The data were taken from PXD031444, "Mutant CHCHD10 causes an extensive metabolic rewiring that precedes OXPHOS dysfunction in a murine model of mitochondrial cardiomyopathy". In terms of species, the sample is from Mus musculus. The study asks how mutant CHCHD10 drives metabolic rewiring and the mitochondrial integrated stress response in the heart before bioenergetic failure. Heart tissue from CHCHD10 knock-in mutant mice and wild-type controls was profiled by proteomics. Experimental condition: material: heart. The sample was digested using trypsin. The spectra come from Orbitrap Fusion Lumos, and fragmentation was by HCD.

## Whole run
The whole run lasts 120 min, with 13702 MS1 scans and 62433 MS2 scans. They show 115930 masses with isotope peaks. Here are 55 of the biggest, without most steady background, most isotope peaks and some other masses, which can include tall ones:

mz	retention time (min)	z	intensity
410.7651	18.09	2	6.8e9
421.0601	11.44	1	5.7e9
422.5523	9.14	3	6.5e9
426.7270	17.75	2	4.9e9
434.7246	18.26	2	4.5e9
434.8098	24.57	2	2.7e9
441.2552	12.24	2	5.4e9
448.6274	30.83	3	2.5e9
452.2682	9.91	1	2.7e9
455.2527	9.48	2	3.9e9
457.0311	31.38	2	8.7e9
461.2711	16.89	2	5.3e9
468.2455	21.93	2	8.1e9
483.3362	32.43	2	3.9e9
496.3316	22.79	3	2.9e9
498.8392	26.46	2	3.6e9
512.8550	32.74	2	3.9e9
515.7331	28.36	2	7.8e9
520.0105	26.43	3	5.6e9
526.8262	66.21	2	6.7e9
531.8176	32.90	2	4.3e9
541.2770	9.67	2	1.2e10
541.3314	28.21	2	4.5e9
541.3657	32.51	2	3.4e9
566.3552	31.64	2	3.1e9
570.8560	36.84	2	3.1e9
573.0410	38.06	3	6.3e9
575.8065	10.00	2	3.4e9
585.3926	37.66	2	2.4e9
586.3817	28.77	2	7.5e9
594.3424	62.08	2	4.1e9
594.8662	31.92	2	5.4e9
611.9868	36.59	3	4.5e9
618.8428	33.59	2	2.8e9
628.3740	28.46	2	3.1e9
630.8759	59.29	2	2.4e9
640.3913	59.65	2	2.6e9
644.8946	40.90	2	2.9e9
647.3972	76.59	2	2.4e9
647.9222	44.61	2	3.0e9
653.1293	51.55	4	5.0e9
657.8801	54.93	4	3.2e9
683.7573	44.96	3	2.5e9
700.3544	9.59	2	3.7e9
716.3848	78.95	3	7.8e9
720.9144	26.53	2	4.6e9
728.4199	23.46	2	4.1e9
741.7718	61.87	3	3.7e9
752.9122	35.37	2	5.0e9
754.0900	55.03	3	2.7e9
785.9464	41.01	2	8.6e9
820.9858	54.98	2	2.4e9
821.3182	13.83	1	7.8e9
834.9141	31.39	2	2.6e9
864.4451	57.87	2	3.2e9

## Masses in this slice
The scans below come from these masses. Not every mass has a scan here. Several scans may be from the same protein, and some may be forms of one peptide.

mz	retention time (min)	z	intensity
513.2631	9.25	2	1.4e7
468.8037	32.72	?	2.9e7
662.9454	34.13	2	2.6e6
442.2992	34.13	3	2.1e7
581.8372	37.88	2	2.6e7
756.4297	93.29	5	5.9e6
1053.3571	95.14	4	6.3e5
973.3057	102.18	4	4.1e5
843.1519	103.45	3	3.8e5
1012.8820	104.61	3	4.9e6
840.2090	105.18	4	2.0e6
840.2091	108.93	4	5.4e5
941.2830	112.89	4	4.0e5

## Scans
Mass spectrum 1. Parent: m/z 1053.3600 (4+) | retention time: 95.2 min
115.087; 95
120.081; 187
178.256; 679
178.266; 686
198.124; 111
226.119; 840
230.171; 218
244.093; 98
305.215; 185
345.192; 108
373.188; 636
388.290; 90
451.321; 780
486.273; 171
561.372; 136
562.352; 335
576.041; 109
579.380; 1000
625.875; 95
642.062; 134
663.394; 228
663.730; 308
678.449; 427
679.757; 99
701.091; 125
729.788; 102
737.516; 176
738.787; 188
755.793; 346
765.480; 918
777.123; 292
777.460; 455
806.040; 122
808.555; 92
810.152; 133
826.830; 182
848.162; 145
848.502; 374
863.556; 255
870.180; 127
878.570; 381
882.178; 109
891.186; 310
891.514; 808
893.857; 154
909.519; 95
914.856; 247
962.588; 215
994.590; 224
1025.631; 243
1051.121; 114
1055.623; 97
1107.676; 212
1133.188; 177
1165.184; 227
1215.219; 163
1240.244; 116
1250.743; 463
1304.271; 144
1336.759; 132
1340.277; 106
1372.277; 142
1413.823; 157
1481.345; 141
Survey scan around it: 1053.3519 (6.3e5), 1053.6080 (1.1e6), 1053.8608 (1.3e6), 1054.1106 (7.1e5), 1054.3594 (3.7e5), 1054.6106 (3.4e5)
Suggested sequence: [+304.2071]-K[+304.2071]AGLSLK[+304.2071]DM[+15.9949]DLIDVNEAFAPQFLSVQK[+304.2071]
Certainty: 99%
Ions assigned:
115.087; 95 none
120.081; 187 imm. F
178.256; 679 none
178.266; 686 none
198.124; 111 internal PQ-CO
226.119; 840 internal PQ
230.171; 218 none
244.093; 98 internal NE
305.215; 185 cleaved tag
345.192; 108 none
373.188; 636 internal PQF
388.290; 90 none
451.321; 780 y1
486.273; 171 internal PQFL
561.372; 136 y2-H2O
562.352; 335 y2-NH3
576.041; 109 b8^3
579.380; 1000 y2
625.875; 95 y8^2
642.062; 134 none
663.394; 228 b10^3
663.730; 308 b10^3 iso1
678.449; 427 y3
679.757; 99 none
701.091; 125 b11^3
729.788; 102 none
737.516; 176 b1
738.787; 188 b12^3
755.793; 346 none
765.480; 918 y4
777.123; 292 b13^3
777.460; 455 b13^3 iso1
806.040; 122 b7^2
808.555; 92 b2
810.152; 133 b14^3
826.830; 182 none
848.162; 145 b15^3
848.502; 374 b15^3 iso1
863.556; 255 b8^2
870.180; 127 none
878.570; 381 y5
882.178; 109 none
891.186; 310 b16^3
891.514; 808 b16^3 iso1
893.857; 154 none
909.519; 95 none
914.856; 247 b17^3
962.588; 215 none
994.590; 224 b10^2
1025.631; 243 y6
1051.121; 114 b11^2
1055.623; 97 none
1107.676; 212 b12^2
1133.188; 177 none
1165.184; 227 b13^2
1215.219; 163 none
1240.244; 116 none
1250.743; 463 y8
1304.271; 144 none
1336.759; 132 none
1340.277; 106 none
1372.277; 142 none
1413.823; 157 none
1481.345; 141 none

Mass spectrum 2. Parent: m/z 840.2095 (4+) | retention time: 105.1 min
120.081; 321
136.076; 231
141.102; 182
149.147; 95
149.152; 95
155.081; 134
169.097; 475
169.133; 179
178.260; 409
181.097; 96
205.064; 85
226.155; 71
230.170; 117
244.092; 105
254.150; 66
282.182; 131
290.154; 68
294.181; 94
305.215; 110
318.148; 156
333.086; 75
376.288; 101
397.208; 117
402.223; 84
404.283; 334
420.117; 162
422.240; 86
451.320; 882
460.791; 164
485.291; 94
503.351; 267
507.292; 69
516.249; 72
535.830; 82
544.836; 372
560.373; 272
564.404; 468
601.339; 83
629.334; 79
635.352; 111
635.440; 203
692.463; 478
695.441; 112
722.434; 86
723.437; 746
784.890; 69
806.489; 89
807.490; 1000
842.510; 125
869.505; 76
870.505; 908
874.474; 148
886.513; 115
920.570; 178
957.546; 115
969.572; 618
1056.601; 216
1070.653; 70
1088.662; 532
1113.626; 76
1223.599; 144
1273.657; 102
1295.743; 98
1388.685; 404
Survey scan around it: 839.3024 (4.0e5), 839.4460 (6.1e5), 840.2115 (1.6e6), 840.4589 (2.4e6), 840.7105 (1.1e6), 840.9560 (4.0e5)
Suggested sequence: [+304.2071]-VVGYFVSGC[+57.0215]DPTIM[+15.9949]GIGPVPAIN[+0.9840]GALK[+304.2071]
Certainty: 80%
Alternative assignments: [+304.2071]-VVGYFVSGC[+57.0215]DPTIMGIGP[+15.9949]VPAIN[+0.9840]GALK[+304.2071], probability 10%; [+304.2071]-VVGYFVSGC[+57.0215]DP[+15.9949]TIMGIGPVPAIN[+0.9840]GALK[+304.2071], probability 5%
The peaks do not settle the modification site.
Ions assigned (first sequence):
120.081; 321 imm. F
136.076; 231 imm. Y
141.102; 182 internal PA-CO
149.147; 95 none
149.152; 95 none
155.081; 134 internal GP
169.097; 475 internal PA
169.133; 179 none
178.260; 409 none
181.097; 96 none
205.064; 85 internal M[+15.9949]G
226.155; 71 none
230.170; 117 none
244.092; 105 internal N[+0.9840]GA
254.150; 66 internal GPV
282.182; 131 internal PAI
290.154; 68 none
294.181; 94 internal PVP
305.215; 110 cleaved tag
318.148; 156 internal IM[+15.9949]G
333.086; 75 internal GC[+57.0215]D
376.288; 101 a1
397.208; 117 internal PAIN[+0.9840]
402.223; 84 none
404.283; 334 b1
420.117; 162 internal SGC[+57.0215]D
422.240; 86 none
451.320; 882 y1
460.791; 164 y6^2
485.291; 94 none
503.351; 267 b2
507.292; 69 none
516.249; 72 internal PTIM[+15.9949]G
535.830; 82 none
544.836; 372 y8^2
560.373; 272 b3
564.404; 468 y2
601.339; 83 none
629.334; 79 internal PTIM[+15.9949]GI
635.352; 111 none
635.440; 203 y3
692.463; 478 y4
695.441; 112 a4
722.434; 86 none
723.437; 746 b4
784.890; 69 none
806.489; 89 none
807.490; 1000 y5
842.510; 125 a5
869.505; 76 none
870.505; 908 b5
874.474; 148 none
886.513; 115 y15^2
920.570; 178 y6
957.546; 115 none
969.572; 618 b6
1056.601; 216 b7
1070.653; 70 none
1088.662; 532 y8
1113.626; 76 b8
1223.599; 144 none
1273.657; 102 b9
1295.743; 98 none
1388.685; 404 b10

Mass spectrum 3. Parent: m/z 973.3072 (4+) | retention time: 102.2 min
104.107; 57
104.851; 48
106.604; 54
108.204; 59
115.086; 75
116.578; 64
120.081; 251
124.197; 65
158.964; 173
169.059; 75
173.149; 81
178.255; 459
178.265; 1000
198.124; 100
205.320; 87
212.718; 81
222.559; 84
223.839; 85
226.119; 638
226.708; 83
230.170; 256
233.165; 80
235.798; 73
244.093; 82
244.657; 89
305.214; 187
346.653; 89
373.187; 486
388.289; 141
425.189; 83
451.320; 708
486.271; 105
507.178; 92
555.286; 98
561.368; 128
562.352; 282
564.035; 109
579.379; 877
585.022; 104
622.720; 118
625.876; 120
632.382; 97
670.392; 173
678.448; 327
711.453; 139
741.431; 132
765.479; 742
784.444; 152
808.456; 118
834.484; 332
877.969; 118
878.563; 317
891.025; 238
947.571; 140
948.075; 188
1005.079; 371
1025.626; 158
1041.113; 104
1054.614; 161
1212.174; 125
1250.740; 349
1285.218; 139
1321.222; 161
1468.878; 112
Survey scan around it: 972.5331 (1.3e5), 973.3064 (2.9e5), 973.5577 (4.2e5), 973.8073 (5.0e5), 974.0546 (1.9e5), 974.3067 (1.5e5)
Against scan 1, this peptide measures about 320.21 Da lighter. Recurring here: scan 1's y1, y2, y3, y4, y5, y6, y8 and y8^2. Shifted by that mass, divided by the ion's charge: scan 1's b10^2 to 834.484, b11^2 to 891.025, b12^2 to 947.571, b13^2 to 1005.079, b13^3 to 670.392.
Suggested sequence: [+304.2071]-KAGLSLK[+304.2071]DMDLIDVNEAFAPQFLSVQK[+304.2071]
Certainty: 75%
Alternative assignments: K[+304.2071]AGLSLK[+304.2071]DMDLIDVNEAFAPQFLSVQK[+304.2071], probability 25%
The peaks do not settle the modification site.
Ions assigned (first sequence):
104.107; 57 none
104.851; 48 none
106.604; 54 none
108.204; 59 none
115.086; 75 none
116.578; 64 none
120.081; 251 imm. F
124.197; 65 none
158.964; 173 none
169.059; 75 none
173.149; 81 none
178.255; 459 none
178.265; 1000 none
198.124; 100 internal PQ-CO
205.320; 87 none
212.718; 81 none
222.559; 84 none
223.839; 85 none
226.119; 638 internal PQ
226.708; 83 none
230.170; 256 none
233.165; 80 none
235.798; 73 none
244.093; 82 internal NE
244.657; 89 none
305.214; 187 cleaved tag
346.653; 89 none
373.187; 486 internal PQF
388.289; 141 none
425.189; 83 none
451.320; 708 y1
486.271; 105 internal PQFL
507.178; 92 none
555.286; 98 none
561.368; 128 b3
562.352; 282 y2-NH3
564.035; 109 none
579.379; 877 y2
585.022; 104 none
622.720; 118 none
625.876; 120 y8^2
632.382; 97 none
670.392; 173 b13^3
678.448; 327 y3
711.453; 139 b8^2
741.431; 132 b15^3
765.479; 742 y4
784.444; 152 b16^3
808.456; 118 none
834.484; 332 b10^2
877.969; 118 none
878.563; 317 y5
891.025; 238 b11^2
947.571; 140 b12^2
948.075; 188 b12^2 iso1
1005.079; 371 b13^2
1025.626; 158 y6
1041.113; 104 none
1054.614; 161 b14^2
1212.174; 125 none
1250.740; 349 y8
1285.218; 139 b18^2
1321.222; 161 none
1468.878; 112 none

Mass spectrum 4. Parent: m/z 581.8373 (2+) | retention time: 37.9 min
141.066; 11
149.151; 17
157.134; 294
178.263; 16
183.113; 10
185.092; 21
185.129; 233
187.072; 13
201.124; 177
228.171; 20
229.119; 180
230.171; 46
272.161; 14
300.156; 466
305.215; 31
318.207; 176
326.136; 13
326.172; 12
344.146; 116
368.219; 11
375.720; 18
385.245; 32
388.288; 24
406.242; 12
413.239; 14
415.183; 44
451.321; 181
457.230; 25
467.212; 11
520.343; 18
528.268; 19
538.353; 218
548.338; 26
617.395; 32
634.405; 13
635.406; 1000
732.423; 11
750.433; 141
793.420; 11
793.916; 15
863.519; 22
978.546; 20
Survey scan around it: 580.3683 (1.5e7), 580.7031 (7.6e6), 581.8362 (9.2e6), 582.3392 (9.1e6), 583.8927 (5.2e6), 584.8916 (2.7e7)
Suggested sequence: ALDLDPSK[+304.2071]
Certainty: 99%
Ions assigned:
141.066; 11 none
149.151; 17 none
157.134; 294 a2
178.263; 16 none
183.113; 10 none
185.092; 21 internal PS
185.129; 233 b2
187.072; 13 none
201.124; 177 internal LD-CO
228.171; 20 none
229.119; 180 internal LD
230.171; 46 none
272.161; 14 a3
300.156; 466 b3
305.215; 31 cleaved tag
318.207; 176 none
326.136; 13 none
326.172; 12 internal LDP
344.146; 116 internal DLD
368.219; 11 none
375.720; 18 y4^2
385.245; 32 a4
388.288; 24 none
406.242; 12 none
413.239; 14 b4
415.183; 44 none
451.321; 181 y1
457.230; 25 internal LDLD
467.212; 11 none
520.343; 18 y2-H2O
528.268; 19 b5
538.353; 218 y2
548.338; 26 none
617.395; 32 y3-H2O
634.405; 13 none
635.406; 1000 y3
732.423; 11 y4-H2O
750.433; 141 y4
793.420; 11 none
793.916; 15 none
863.519; 22 y5
978.546; 20 y6

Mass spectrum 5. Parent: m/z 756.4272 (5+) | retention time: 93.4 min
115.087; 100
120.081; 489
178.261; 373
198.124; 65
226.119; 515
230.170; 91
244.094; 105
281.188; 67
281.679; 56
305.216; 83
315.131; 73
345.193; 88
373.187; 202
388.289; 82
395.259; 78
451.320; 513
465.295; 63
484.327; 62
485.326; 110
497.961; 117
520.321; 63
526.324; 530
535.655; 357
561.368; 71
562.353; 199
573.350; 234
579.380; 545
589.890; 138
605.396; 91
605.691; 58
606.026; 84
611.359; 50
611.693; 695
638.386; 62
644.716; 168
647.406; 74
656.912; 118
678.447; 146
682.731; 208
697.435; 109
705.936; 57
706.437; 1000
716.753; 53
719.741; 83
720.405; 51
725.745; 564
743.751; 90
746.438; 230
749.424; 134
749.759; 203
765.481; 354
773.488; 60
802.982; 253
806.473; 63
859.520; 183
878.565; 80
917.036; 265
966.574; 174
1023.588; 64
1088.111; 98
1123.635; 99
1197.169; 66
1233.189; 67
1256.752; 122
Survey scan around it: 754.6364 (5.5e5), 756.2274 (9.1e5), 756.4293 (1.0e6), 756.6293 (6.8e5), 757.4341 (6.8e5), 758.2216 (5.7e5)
Relative to scan 1, the neutral mass is about 432.31 Da lighter. Shared peaks include that scan's y1, y2, y3, y4 and y5. Moved by the same mass, divided by the ion's charge: scan 1's b7^2 to 589.890 (b6^2 here), b8^2 to 647.406 (b7^2 here).
Suggested sequence: [+304.2071]-AGLSLK[+304.2071]DM[+15.9949]DLIDVNEAFAPQFLSVQK[+304.2071]
Certainty: 90%
Ions assigned:
115.087; 100 none
120.081; 489 imm. F
178.261; 373 none
198.124; 65 none
226.119; 515 none
230.170; 91 none
244.094; 105 none
281.188; 67 none
281.679; 56 y2-NH3^2
305.216; 83 cleaved tag
315.131; 73 internal NEA
345.193; 88 none
373.187; 202 internal PQF
388.289; 82 none
395.259; 78 none
451.320; 513 y1
465.295; 63 none
484.327; 62 none
485.326; 110 none
497.961; 117 none
520.321; 63 none
526.324; 530 none
535.655; 357 none
561.368; 71 y2-H2O
562.353; 199 y2-NH3
573.350; 234 none
579.380; 545 y2
589.890; 138 b6^2
605.396; 91 none
605.691; 58 none
606.026; 84 none
611.359; 50 none
611.693; 695 none
638.386; 62 none
644.716; 168 none
647.406; 74 b7^2
656.912; 118 none
678.447; 146 y3
682.731; 208 none
697.435; 109 none
705.936; 57 none
706.437; 1000 none
716.753; 53 none
719.741; 83 none
720.405; 51 none
725.745; 564 none
743.751; 90 none
746.438; 230 none
749.424; 134 none
749.759; 203 none
765.481; 354 y4
773.488; 60 none
802.982; 253 none
806.473; 63 none
859.520; 183 none
878.565; 80 y5
917.036; 265 none
966.574; 174 none
1023.588; 64 none
1088.111; 98 none
1123.635; 99 none
1197.169; 66 none
1233.189; 67 none
1256.752; 122 none

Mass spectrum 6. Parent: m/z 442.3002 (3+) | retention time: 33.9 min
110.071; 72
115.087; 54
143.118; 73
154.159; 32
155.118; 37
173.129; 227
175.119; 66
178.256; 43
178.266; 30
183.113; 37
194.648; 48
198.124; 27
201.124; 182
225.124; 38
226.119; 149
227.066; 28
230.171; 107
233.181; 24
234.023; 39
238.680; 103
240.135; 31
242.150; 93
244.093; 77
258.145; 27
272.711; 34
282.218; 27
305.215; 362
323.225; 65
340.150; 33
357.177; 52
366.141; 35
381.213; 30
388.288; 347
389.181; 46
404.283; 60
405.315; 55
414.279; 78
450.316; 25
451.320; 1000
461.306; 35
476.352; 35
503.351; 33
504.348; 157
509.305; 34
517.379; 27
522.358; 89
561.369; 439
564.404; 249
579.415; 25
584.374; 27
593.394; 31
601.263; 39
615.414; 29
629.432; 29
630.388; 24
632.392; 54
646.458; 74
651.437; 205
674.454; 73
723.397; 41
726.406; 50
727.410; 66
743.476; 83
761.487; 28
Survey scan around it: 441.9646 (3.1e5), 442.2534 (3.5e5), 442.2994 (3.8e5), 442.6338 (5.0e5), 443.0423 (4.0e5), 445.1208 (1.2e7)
Suggested sequence: K[+304.2071]AGLSLK[+304.2071]
Certainty: 75%
Alternative assignments: something else, probability 25%
Ions assigned:
110.071; 72 none
115.087; 54 none
143.118; 73 none
154.159; 32 none
155.118; 37 none
173.129; 227 none
175.119; 66 none
178.256; 43 none
178.266; 30 none
183.113; 37 none
194.648; 48 none
198.124; 27 none
201.124; 182 none
225.124; 38 none
226.119; 149 none
227.066; 28 none
230.171; 107 none
233.181; 24 none
234.023; 39 none
238.680; 103 none
240.135; 31 internal GLS-H2O
242.150; 93 internal AGL
244.093; 77 none
258.145; 27 internal GLS
272.711; 34 none
282.218; 27 none
305.215; 362 cleaved tag
323.225; 65 none
340.150; 33 none
357.177; 52 none
366.141; 35 none
381.213; 30 none
388.288; 347 none
389.181; 46 none
404.283; 60 none
405.315; 55 a1
414.279; 78 none
450.316; 25 none
451.320; 1000 y1
461.306; 35 none
476.352; 35 a2
503.351; 33 none
504.348; 157 b2
509.305; 34 none
517.379; 27 none
522.358; 89 none
561.369; 439 b3
564.404; 249 y2
579.415; 25 none
584.374; 27 none
593.394; 31 none
601.263; 39 none
615.414; 29 none
629.432; 29 none
630.388; 24 none
632.392; 54 none
646.458; 74 a4
651.437; 205 y3
674.454; 73 b4
723.397; 41 none
726.406; 50 none
727.410; 66 none
743.476; 83 b5-H2O
761.487; 28 b5

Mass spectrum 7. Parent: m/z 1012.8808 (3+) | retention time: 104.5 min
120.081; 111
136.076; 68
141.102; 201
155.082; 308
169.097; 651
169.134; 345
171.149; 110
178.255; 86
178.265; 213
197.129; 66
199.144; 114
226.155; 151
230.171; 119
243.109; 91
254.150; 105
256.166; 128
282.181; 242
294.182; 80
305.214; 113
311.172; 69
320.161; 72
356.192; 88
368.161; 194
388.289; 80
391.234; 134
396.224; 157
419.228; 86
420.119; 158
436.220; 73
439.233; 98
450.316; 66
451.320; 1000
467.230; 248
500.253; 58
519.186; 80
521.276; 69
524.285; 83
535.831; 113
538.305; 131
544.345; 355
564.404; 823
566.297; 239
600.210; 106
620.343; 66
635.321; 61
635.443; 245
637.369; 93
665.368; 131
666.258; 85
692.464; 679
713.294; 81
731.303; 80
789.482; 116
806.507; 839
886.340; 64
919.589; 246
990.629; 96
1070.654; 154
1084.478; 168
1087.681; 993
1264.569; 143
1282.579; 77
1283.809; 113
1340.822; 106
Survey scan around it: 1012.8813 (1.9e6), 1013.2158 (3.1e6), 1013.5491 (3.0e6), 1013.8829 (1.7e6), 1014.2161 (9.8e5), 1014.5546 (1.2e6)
Suggested sequence: VVGYFVSGC[+57.0215]DPTIMGIGPVPAINGALK[+304.2071]
Certainty: 99%
Ions assigned:
120.081; 111 imm. F
136.076; 68 imm. Y
141.102; 201 internal PA-CO
155.082; 308 internal GP
169.097; 651 internal PA
169.134; 345 internal PV-CO
171.149; 110 a2
178.255; 86 none
178.265; 213 none
197.129; 66 internal PV
199.144; 114 b2
226.155; 151 none
230.171; 119 none
243.109; 91 internal NGA
254.150; 105 internal GPV
256.166; 128 b3
282.181; 242 internal PAI
294.182; 80 internal PVP
305.214; 113 cleaved tag
311.172; 69 none
320.161; 72 internal VGY
356.192; 88 internal AING
368.161; 194 internal GYF
388.289; 80 none
391.234; 134 a4
396.224; 157 internal PAIN
419.228; 86 b4
420.119; 158 internal SGC[+57.0215]D
436.220; 73 none
439.233; 98 none
450.316; 66 none
451.320; 1000 y1
467.230; 248 internal VGYF
500.253; 58 internal PTIMG
519.186; 80 none
521.276; 69 none
524.285; 83 internal PAINGA
535.831; 113 y8-NH3^2
538.305; 131 a5
544.345; 355 y8^2
564.404; 823 y2
566.297; 239 b5
600.210; 106 none
620.343; 66 none
635.321; 61 none
635.443; 245 y3
637.369; 93 a6
665.368; 131 b6
666.258; 85 none
692.464; 679 y4
713.294; 81 none
731.303; 80 none
789.482; 116 y5-NH3
806.507; 839 y5
886.340; 64 none
919.589; 246 y6
990.629; 96 y7
1070.654; 154 y8-NH3
1084.478; 168 b10
1087.681; 993 y8
1264.569; 143 b12-H2O
1282.579; 77 b12
1283.809; 113 y10
1340.822; 106 y11

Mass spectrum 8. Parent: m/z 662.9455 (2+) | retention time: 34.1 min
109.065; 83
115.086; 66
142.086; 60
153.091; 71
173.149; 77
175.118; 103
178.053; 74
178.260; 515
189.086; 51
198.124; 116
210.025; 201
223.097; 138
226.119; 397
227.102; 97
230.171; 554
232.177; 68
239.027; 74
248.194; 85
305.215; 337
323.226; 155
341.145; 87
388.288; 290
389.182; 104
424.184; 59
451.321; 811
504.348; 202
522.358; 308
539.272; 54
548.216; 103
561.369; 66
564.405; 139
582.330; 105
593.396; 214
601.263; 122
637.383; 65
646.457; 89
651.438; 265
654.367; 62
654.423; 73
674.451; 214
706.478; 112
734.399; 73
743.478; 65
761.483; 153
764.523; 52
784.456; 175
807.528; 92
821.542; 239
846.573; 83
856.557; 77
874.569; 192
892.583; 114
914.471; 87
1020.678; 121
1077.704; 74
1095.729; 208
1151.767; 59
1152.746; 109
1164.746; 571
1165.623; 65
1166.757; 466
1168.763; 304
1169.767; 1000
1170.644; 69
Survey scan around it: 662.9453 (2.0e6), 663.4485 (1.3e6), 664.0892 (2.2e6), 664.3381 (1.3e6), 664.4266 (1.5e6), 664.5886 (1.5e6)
Suggested sequence: [+304.2071]-KAGLSLK[+304.2071]
Certainty: 50%
Alternative assignments: K[+304.2071]AGLSLK[+304.2071], probability 40%
The peaks do not settle the modification site.
Ions assigned (first sequence):
109.065; 83 none
115.086; 66 none
142.086; 60 none
153.091; 71 none
173.149; 77 none
175.118; 103 none
178.053; 74 none
178.260; 515 none
189.086; 51 none
198.124; 116 none
210.025; 201 none
223.097; 138 none
226.119; 397 none
227.102; 97 none
230.171; 554 none
232.177; 68 none
239.027; 74 none
248.194; 85 none
305.215; 337 cleaved tag
323.226; 155 none
341.145; 87 none
388.288; 290 none
389.182; 104 none
424.184; 59 none
451.321; 811 y1
504.348; 202 b2
522.358; 308 none
539.272; 54 none
548.216; 103 none
561.369; 66 b3
564.405; 139 y2
582.330; 105 none
593.396; 214 none
601.263; 122 none
637.383; 65 none
646.457; 89 a4
651.438; 265 y3
654.367; 62 none
654.423; 73 none
674.451; 214 b4
706.478; 112 none
734.399; 73 none
743.478; 65 b5-H2O
761.483; 153 b5
764.523; 52 y4
784.456; 175 none
807.528; 92 none
821.542; 239 y5
846.573; 83 a6
856.557; 77 b6-H2O
874.569; 192 b6
892.583; 114 y6
914.471; 87 none
1020.678; 121 none
1077.704; 74 none
1095.729; 208 none
1151.767; 59 none
1152.746; 109 none
1164.746; 571 none
1165.623; 65 none
1166.757; 466 none
1168.763; 304 none
1169.767; 1000 none
1170.644; 69 none

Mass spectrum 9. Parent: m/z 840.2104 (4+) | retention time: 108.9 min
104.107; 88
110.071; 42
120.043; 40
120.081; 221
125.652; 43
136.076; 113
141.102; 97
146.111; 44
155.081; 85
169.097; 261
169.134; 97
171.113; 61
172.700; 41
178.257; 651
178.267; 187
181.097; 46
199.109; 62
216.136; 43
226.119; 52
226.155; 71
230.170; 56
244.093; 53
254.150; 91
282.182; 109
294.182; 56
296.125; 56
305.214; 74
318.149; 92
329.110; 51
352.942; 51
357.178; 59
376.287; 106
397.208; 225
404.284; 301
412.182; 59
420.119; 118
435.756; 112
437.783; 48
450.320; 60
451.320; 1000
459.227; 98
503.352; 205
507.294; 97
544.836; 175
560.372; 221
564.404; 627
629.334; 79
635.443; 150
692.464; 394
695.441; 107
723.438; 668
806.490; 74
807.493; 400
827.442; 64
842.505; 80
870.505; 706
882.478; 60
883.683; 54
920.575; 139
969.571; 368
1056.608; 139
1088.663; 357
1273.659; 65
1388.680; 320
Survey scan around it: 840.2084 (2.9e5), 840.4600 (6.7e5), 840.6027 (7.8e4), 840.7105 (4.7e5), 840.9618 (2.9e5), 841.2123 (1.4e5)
Relative to scan 7, the neutral mass is about 321.19 Da heavier. Shared peaks include scan 7's y1, y2, y3 and y4.
Suggested sequence: [+304.2071]-VVGYFVSGC[+57.0215]DPTIM[+15.9949]GIGPVPAIN[+0.9840]GALK[+304.2071]
Certainty: 80%
Alternative assignments: [+304.2071]-VVGYFVSGC[+57.0215]DP[+15.9949]TIMGIGPVPAIN[+0.9840]GALK[+304.2071], probability 10%; [+304.2071]-VVGYFVSGC[+57.0215]DPTIMGIGP[+15.9949]VPAIN[+0.9840]GALK[+304.2071], probability 10%
The peaks do not settle the modification site.
Ions assigned (first sequence):
104.107; 88 none
110.071; 42 none
120.043; 40 none
120.081; 221 imm. F
125.652; 43 none
136.076; 113 imm. Y
141.102; 97 internal PA-CO
146.111; 44 none
155.081; 85 internal GP
169.097; 261 internal PA
169.134; 97 none
171.113; 61 internal GI
172.700; 41 none
178.257; 651 none
178.267; 187 none
181.097; 46 internal PT-H2O
199.109; 62 internal PT
216.136; 43 none
226.119; 52 none
226.155; 71 none
230.170; 56 none
244.093; 53 internal N[+0.9840]GA
254.150; 91 internal GPV
282.182; 109 internal PAI
294.182; 56 internal PVP
296.125; 56 none
305.214; 74 cleaved tag
318.149; 92 internal IM[+15.9949]G
329.110; 51 none
352.942; 51 none
357.178; 59 internal AIN[+0.9840]G
376.287; 106 a1
397.208; 225 internal PAIN[+0.9840]
404.284; 301 b1
412.182; 59 none
420.119; 118 internal SGC[+57.0215]D
435.756; 112 none
437.783; 48 none
450.320; 60 none
451.320; 1000 y1
459.227; 98 internal PTIM[+15.9949]
503.352; 205 b2
507.294; 97 none
544.836; 175 y8^2
560.372; 221 b3
564.404; 627 y2
629.334; 79 internal PTIM[+15.9949]GI
635.443; 150 y3
692.464; 394 y4
695.441; 107 a4
723.438; 668 b4
806.490; 74 none
807.493; 400 y5
827.442; 64 none
842.505; 80 a5
870.505; 706 b5
882.478; 60 none
883.683; 54 none
920.575; 139 y6
969.571; 368 b6
1056.608; 139 b7
1088.663; 357 y8
1273.659; 65 b9
1388.680; 320 b10

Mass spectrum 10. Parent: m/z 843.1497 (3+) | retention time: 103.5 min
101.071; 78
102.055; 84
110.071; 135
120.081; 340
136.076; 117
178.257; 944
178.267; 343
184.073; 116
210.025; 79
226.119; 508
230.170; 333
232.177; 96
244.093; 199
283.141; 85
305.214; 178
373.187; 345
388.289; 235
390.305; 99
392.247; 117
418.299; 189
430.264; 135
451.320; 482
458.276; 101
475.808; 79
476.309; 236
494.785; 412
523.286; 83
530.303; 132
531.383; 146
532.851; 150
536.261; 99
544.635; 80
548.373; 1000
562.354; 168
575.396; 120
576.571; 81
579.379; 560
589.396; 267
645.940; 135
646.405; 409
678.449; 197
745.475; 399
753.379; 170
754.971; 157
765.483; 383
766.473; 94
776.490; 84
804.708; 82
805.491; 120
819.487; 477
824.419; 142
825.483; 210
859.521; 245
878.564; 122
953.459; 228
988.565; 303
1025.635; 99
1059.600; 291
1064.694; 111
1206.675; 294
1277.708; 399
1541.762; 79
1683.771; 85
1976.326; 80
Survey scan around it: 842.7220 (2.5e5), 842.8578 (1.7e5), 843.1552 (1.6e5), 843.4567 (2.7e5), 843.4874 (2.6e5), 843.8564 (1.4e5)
Compared with scan 5, the neutral mass is about 1250.67 Da lighter. The peaks in common include scan 5's y1, y2, y3, y4 and y5.
Suggested sequence: [+304.2071]-LIDVNEAFAPQFLSVQK[+304.2071]
Certainty: 99%
Ions assigned:
101.071; 78 imm. Q
102.055; 84 imm. E
110.071; 135 none
120.081; 340 imm. F
136.076; 117 none
178.257; 944 none
178.267; 343 none
184.073; 116 none
210.025; 79 none
226.119; 508 none
230.170; 333 none
232.177; 96 none
244.093; 199 none
283.141; 85 none
305.214; 178 cleaved tag
373.187; 345 internal PQF
388.289; 235 none
390.305; 99 a1
392.247; 117 none
418.299; 189 b1
430.264; 135 none
451.320; 482 y1
458.276; 101 none
475.808; 79 none
476.309; 236 none
494.785; 412 none
523.286; 83 none
530.303; 132 none
531.383; 146 b2
532.851; 150 none
536.261; 99 none
544.635; 80 none
548.373; 1000 none
562.354; 168 y2-NH3
575.396; 120 none
576.571; 81 none
579.379; 560 y2
589.396; 267 none
645.940; 135 none
646.405; 409 b3
678.449; 197 y3
745.475; 399 b4
753.379; 170 none
754.971; 157 none
765.483; 383 y4
766.473; 94 none
776.490; 84 none
804.708; 82 none
805.491; 120 none
819.487; 477 none
824.419; 142 none
825.483; 210 none
859.521; 245 b5
878.564; 122 y5
953.459; 228 none
988.565; 303 b6
1025.635; 99 y6
1059.600; 291 b7
1064.694; 111 none
1206.675; 294 b8
1277.708; 399 b9
1541.762; 79 none
1683.771; 85 none
1976.326; 80 none

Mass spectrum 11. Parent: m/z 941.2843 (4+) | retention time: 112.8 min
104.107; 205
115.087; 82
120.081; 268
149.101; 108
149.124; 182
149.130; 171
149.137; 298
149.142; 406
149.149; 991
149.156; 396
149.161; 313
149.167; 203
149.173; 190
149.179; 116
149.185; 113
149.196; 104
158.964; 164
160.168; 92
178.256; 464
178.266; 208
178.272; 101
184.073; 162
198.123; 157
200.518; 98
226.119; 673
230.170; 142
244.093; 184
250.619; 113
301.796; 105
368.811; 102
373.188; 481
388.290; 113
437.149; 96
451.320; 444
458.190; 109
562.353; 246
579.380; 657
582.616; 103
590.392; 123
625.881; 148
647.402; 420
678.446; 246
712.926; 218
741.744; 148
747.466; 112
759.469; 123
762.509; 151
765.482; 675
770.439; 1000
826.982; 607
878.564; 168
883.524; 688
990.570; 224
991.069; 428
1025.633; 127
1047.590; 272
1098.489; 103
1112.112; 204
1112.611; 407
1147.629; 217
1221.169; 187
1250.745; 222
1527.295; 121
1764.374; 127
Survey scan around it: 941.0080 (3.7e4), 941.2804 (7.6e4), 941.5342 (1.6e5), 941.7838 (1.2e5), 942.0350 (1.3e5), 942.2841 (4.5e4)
Relative to scan 5, the neutral mass is about 15.99 Da lighter. Recurring here: scan 5's b7^2, y1, y2, y3, y4 and y5.
Suggested sequence: [+304.2071]-AGLSLK[+304.2071]DMDLIDVNEAFAPQFLSVQK[+304.2071]
Certainty: 99%
Ions assigned:
104.107; 205 none
115.087; 82 none
120.081; 268 imm. F
149.101; 108 none
149.124; 182 none
149.130; 171 none
149.137; 298 none
149.142; 406 none
149.149; 991 none
149.156; 396 none
149.161; 313 none
149.167; 203 none
149.173; 190 none
149.179; 116 none
149.185; 113 none
149.196; 104 none
158.964; 164 none
160.168; 92 none
178.256; 464 none
178.266; 208 none
178.272; 101 none
184.073; 162 none
198.123; 157 internal PQ-CO
200.518; 98 none
226.119; 673 internal PQ
230.170; 142 none
244.093; 184 internal NE
250.619; 113 none
301.796; 105 none
368.811; 102 none
373.188; 481 internal PQF
388.290; 113 none
437.149; 96 none
451.320; 444 y1
458.190; 109 internal DVNE
562.353; 246 y2-NH3
579.380; 657 y2
582.616; 103 none
590.392; 123 none
625.881; 148 y8^2
647.402; 420 b7^2
678.446; 246 y3
712.926; 218 b8^2
741.744; 148 none
747.466; 112 y4-H2O
759.469; 123 none
762.509; 151 none
765.482; 675 y4
770.439; 1000 b9^2
826.982; 607 b10^2
878.564; 168 y5
883.524; 688 b11^2
990.570; 224 b13^2
991.069; 428 b13^2 iso1
1025.633; 127 y6
1047.590; 272 b14^2
1098.489; 103 none
1112.112; 204 b15^2
1112.611; 407 b15^2 iso1
1147.629; 217 b16^2
1221.169; 187 b17^2
1250.745; 222 y8
1527.295; 121 none
1764.374; 127 none

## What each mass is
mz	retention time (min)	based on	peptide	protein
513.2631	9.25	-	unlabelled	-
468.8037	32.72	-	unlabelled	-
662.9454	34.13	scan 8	[+304.2071]-KAGLSLK[+304.2071] (site uncertain)	Acaa2
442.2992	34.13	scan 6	K[+304.2071]AGLSLK[+304.2071] (uncertain)	Acaa2, if the peptide is right
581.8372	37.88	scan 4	ALDLDPSK[+304.2071]	Acaa2
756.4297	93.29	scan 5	[+304.2071]-AGLSLK[+304.2071]DM[+15.9949]DLIDVNEAFAPQFLSVQK[+304.2071]	Acaa2
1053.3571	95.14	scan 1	[+304.2071]-K[+304.2071]AGLSLK[+304.2071]DM[+15.9949]DLIDVNEAFAPQFLSVQK[+304.2071]	Acaa2
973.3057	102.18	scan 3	[+304.2071]-KAGLSLK[+304.2071]DMDLIDVNEAFAPQFLSVQK[+304.2071] (site uncertain)	Acaa2
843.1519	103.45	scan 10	[+304.2071]-LIDVNEAFAPQFLSVQK[+304.2071]	Acaa2
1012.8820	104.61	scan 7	VVGYFVSGC[+57.0215]DPTIMGIGPVPAINGALK[+304.2071]	Acaa2
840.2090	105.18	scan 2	[+304.2071]-VVGYFVSGC[+57.0215]DPTIM[+15.9949]GIGPVPAIN[+0.9840]GALK[+304.2071] (site uncertain)	Acaa2
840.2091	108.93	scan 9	[+304.2071]-VVGYFVSGC[+57.0215]DPTIM[+15.9949]GIGPVPAIN[+0.9840]GALK[+304.2071] (site uncertain)	Acaa2
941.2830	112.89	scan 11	[+304.2071]-AGLSLK[+304.2071]DMDLIDVNEAFAPQFLSVQK[+304.2071]	Acaa2

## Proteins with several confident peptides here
- Scans 1, 2, 3, 4, 5, 7, 8, 9, 10 and 11: 6 peptides of 3-ketoacyl-CoA thiolase, mitochondrial (Acaa2, Q8BWT1). These scans cover residues 279-340 of its 397 residues. Scan 6 may belong here too.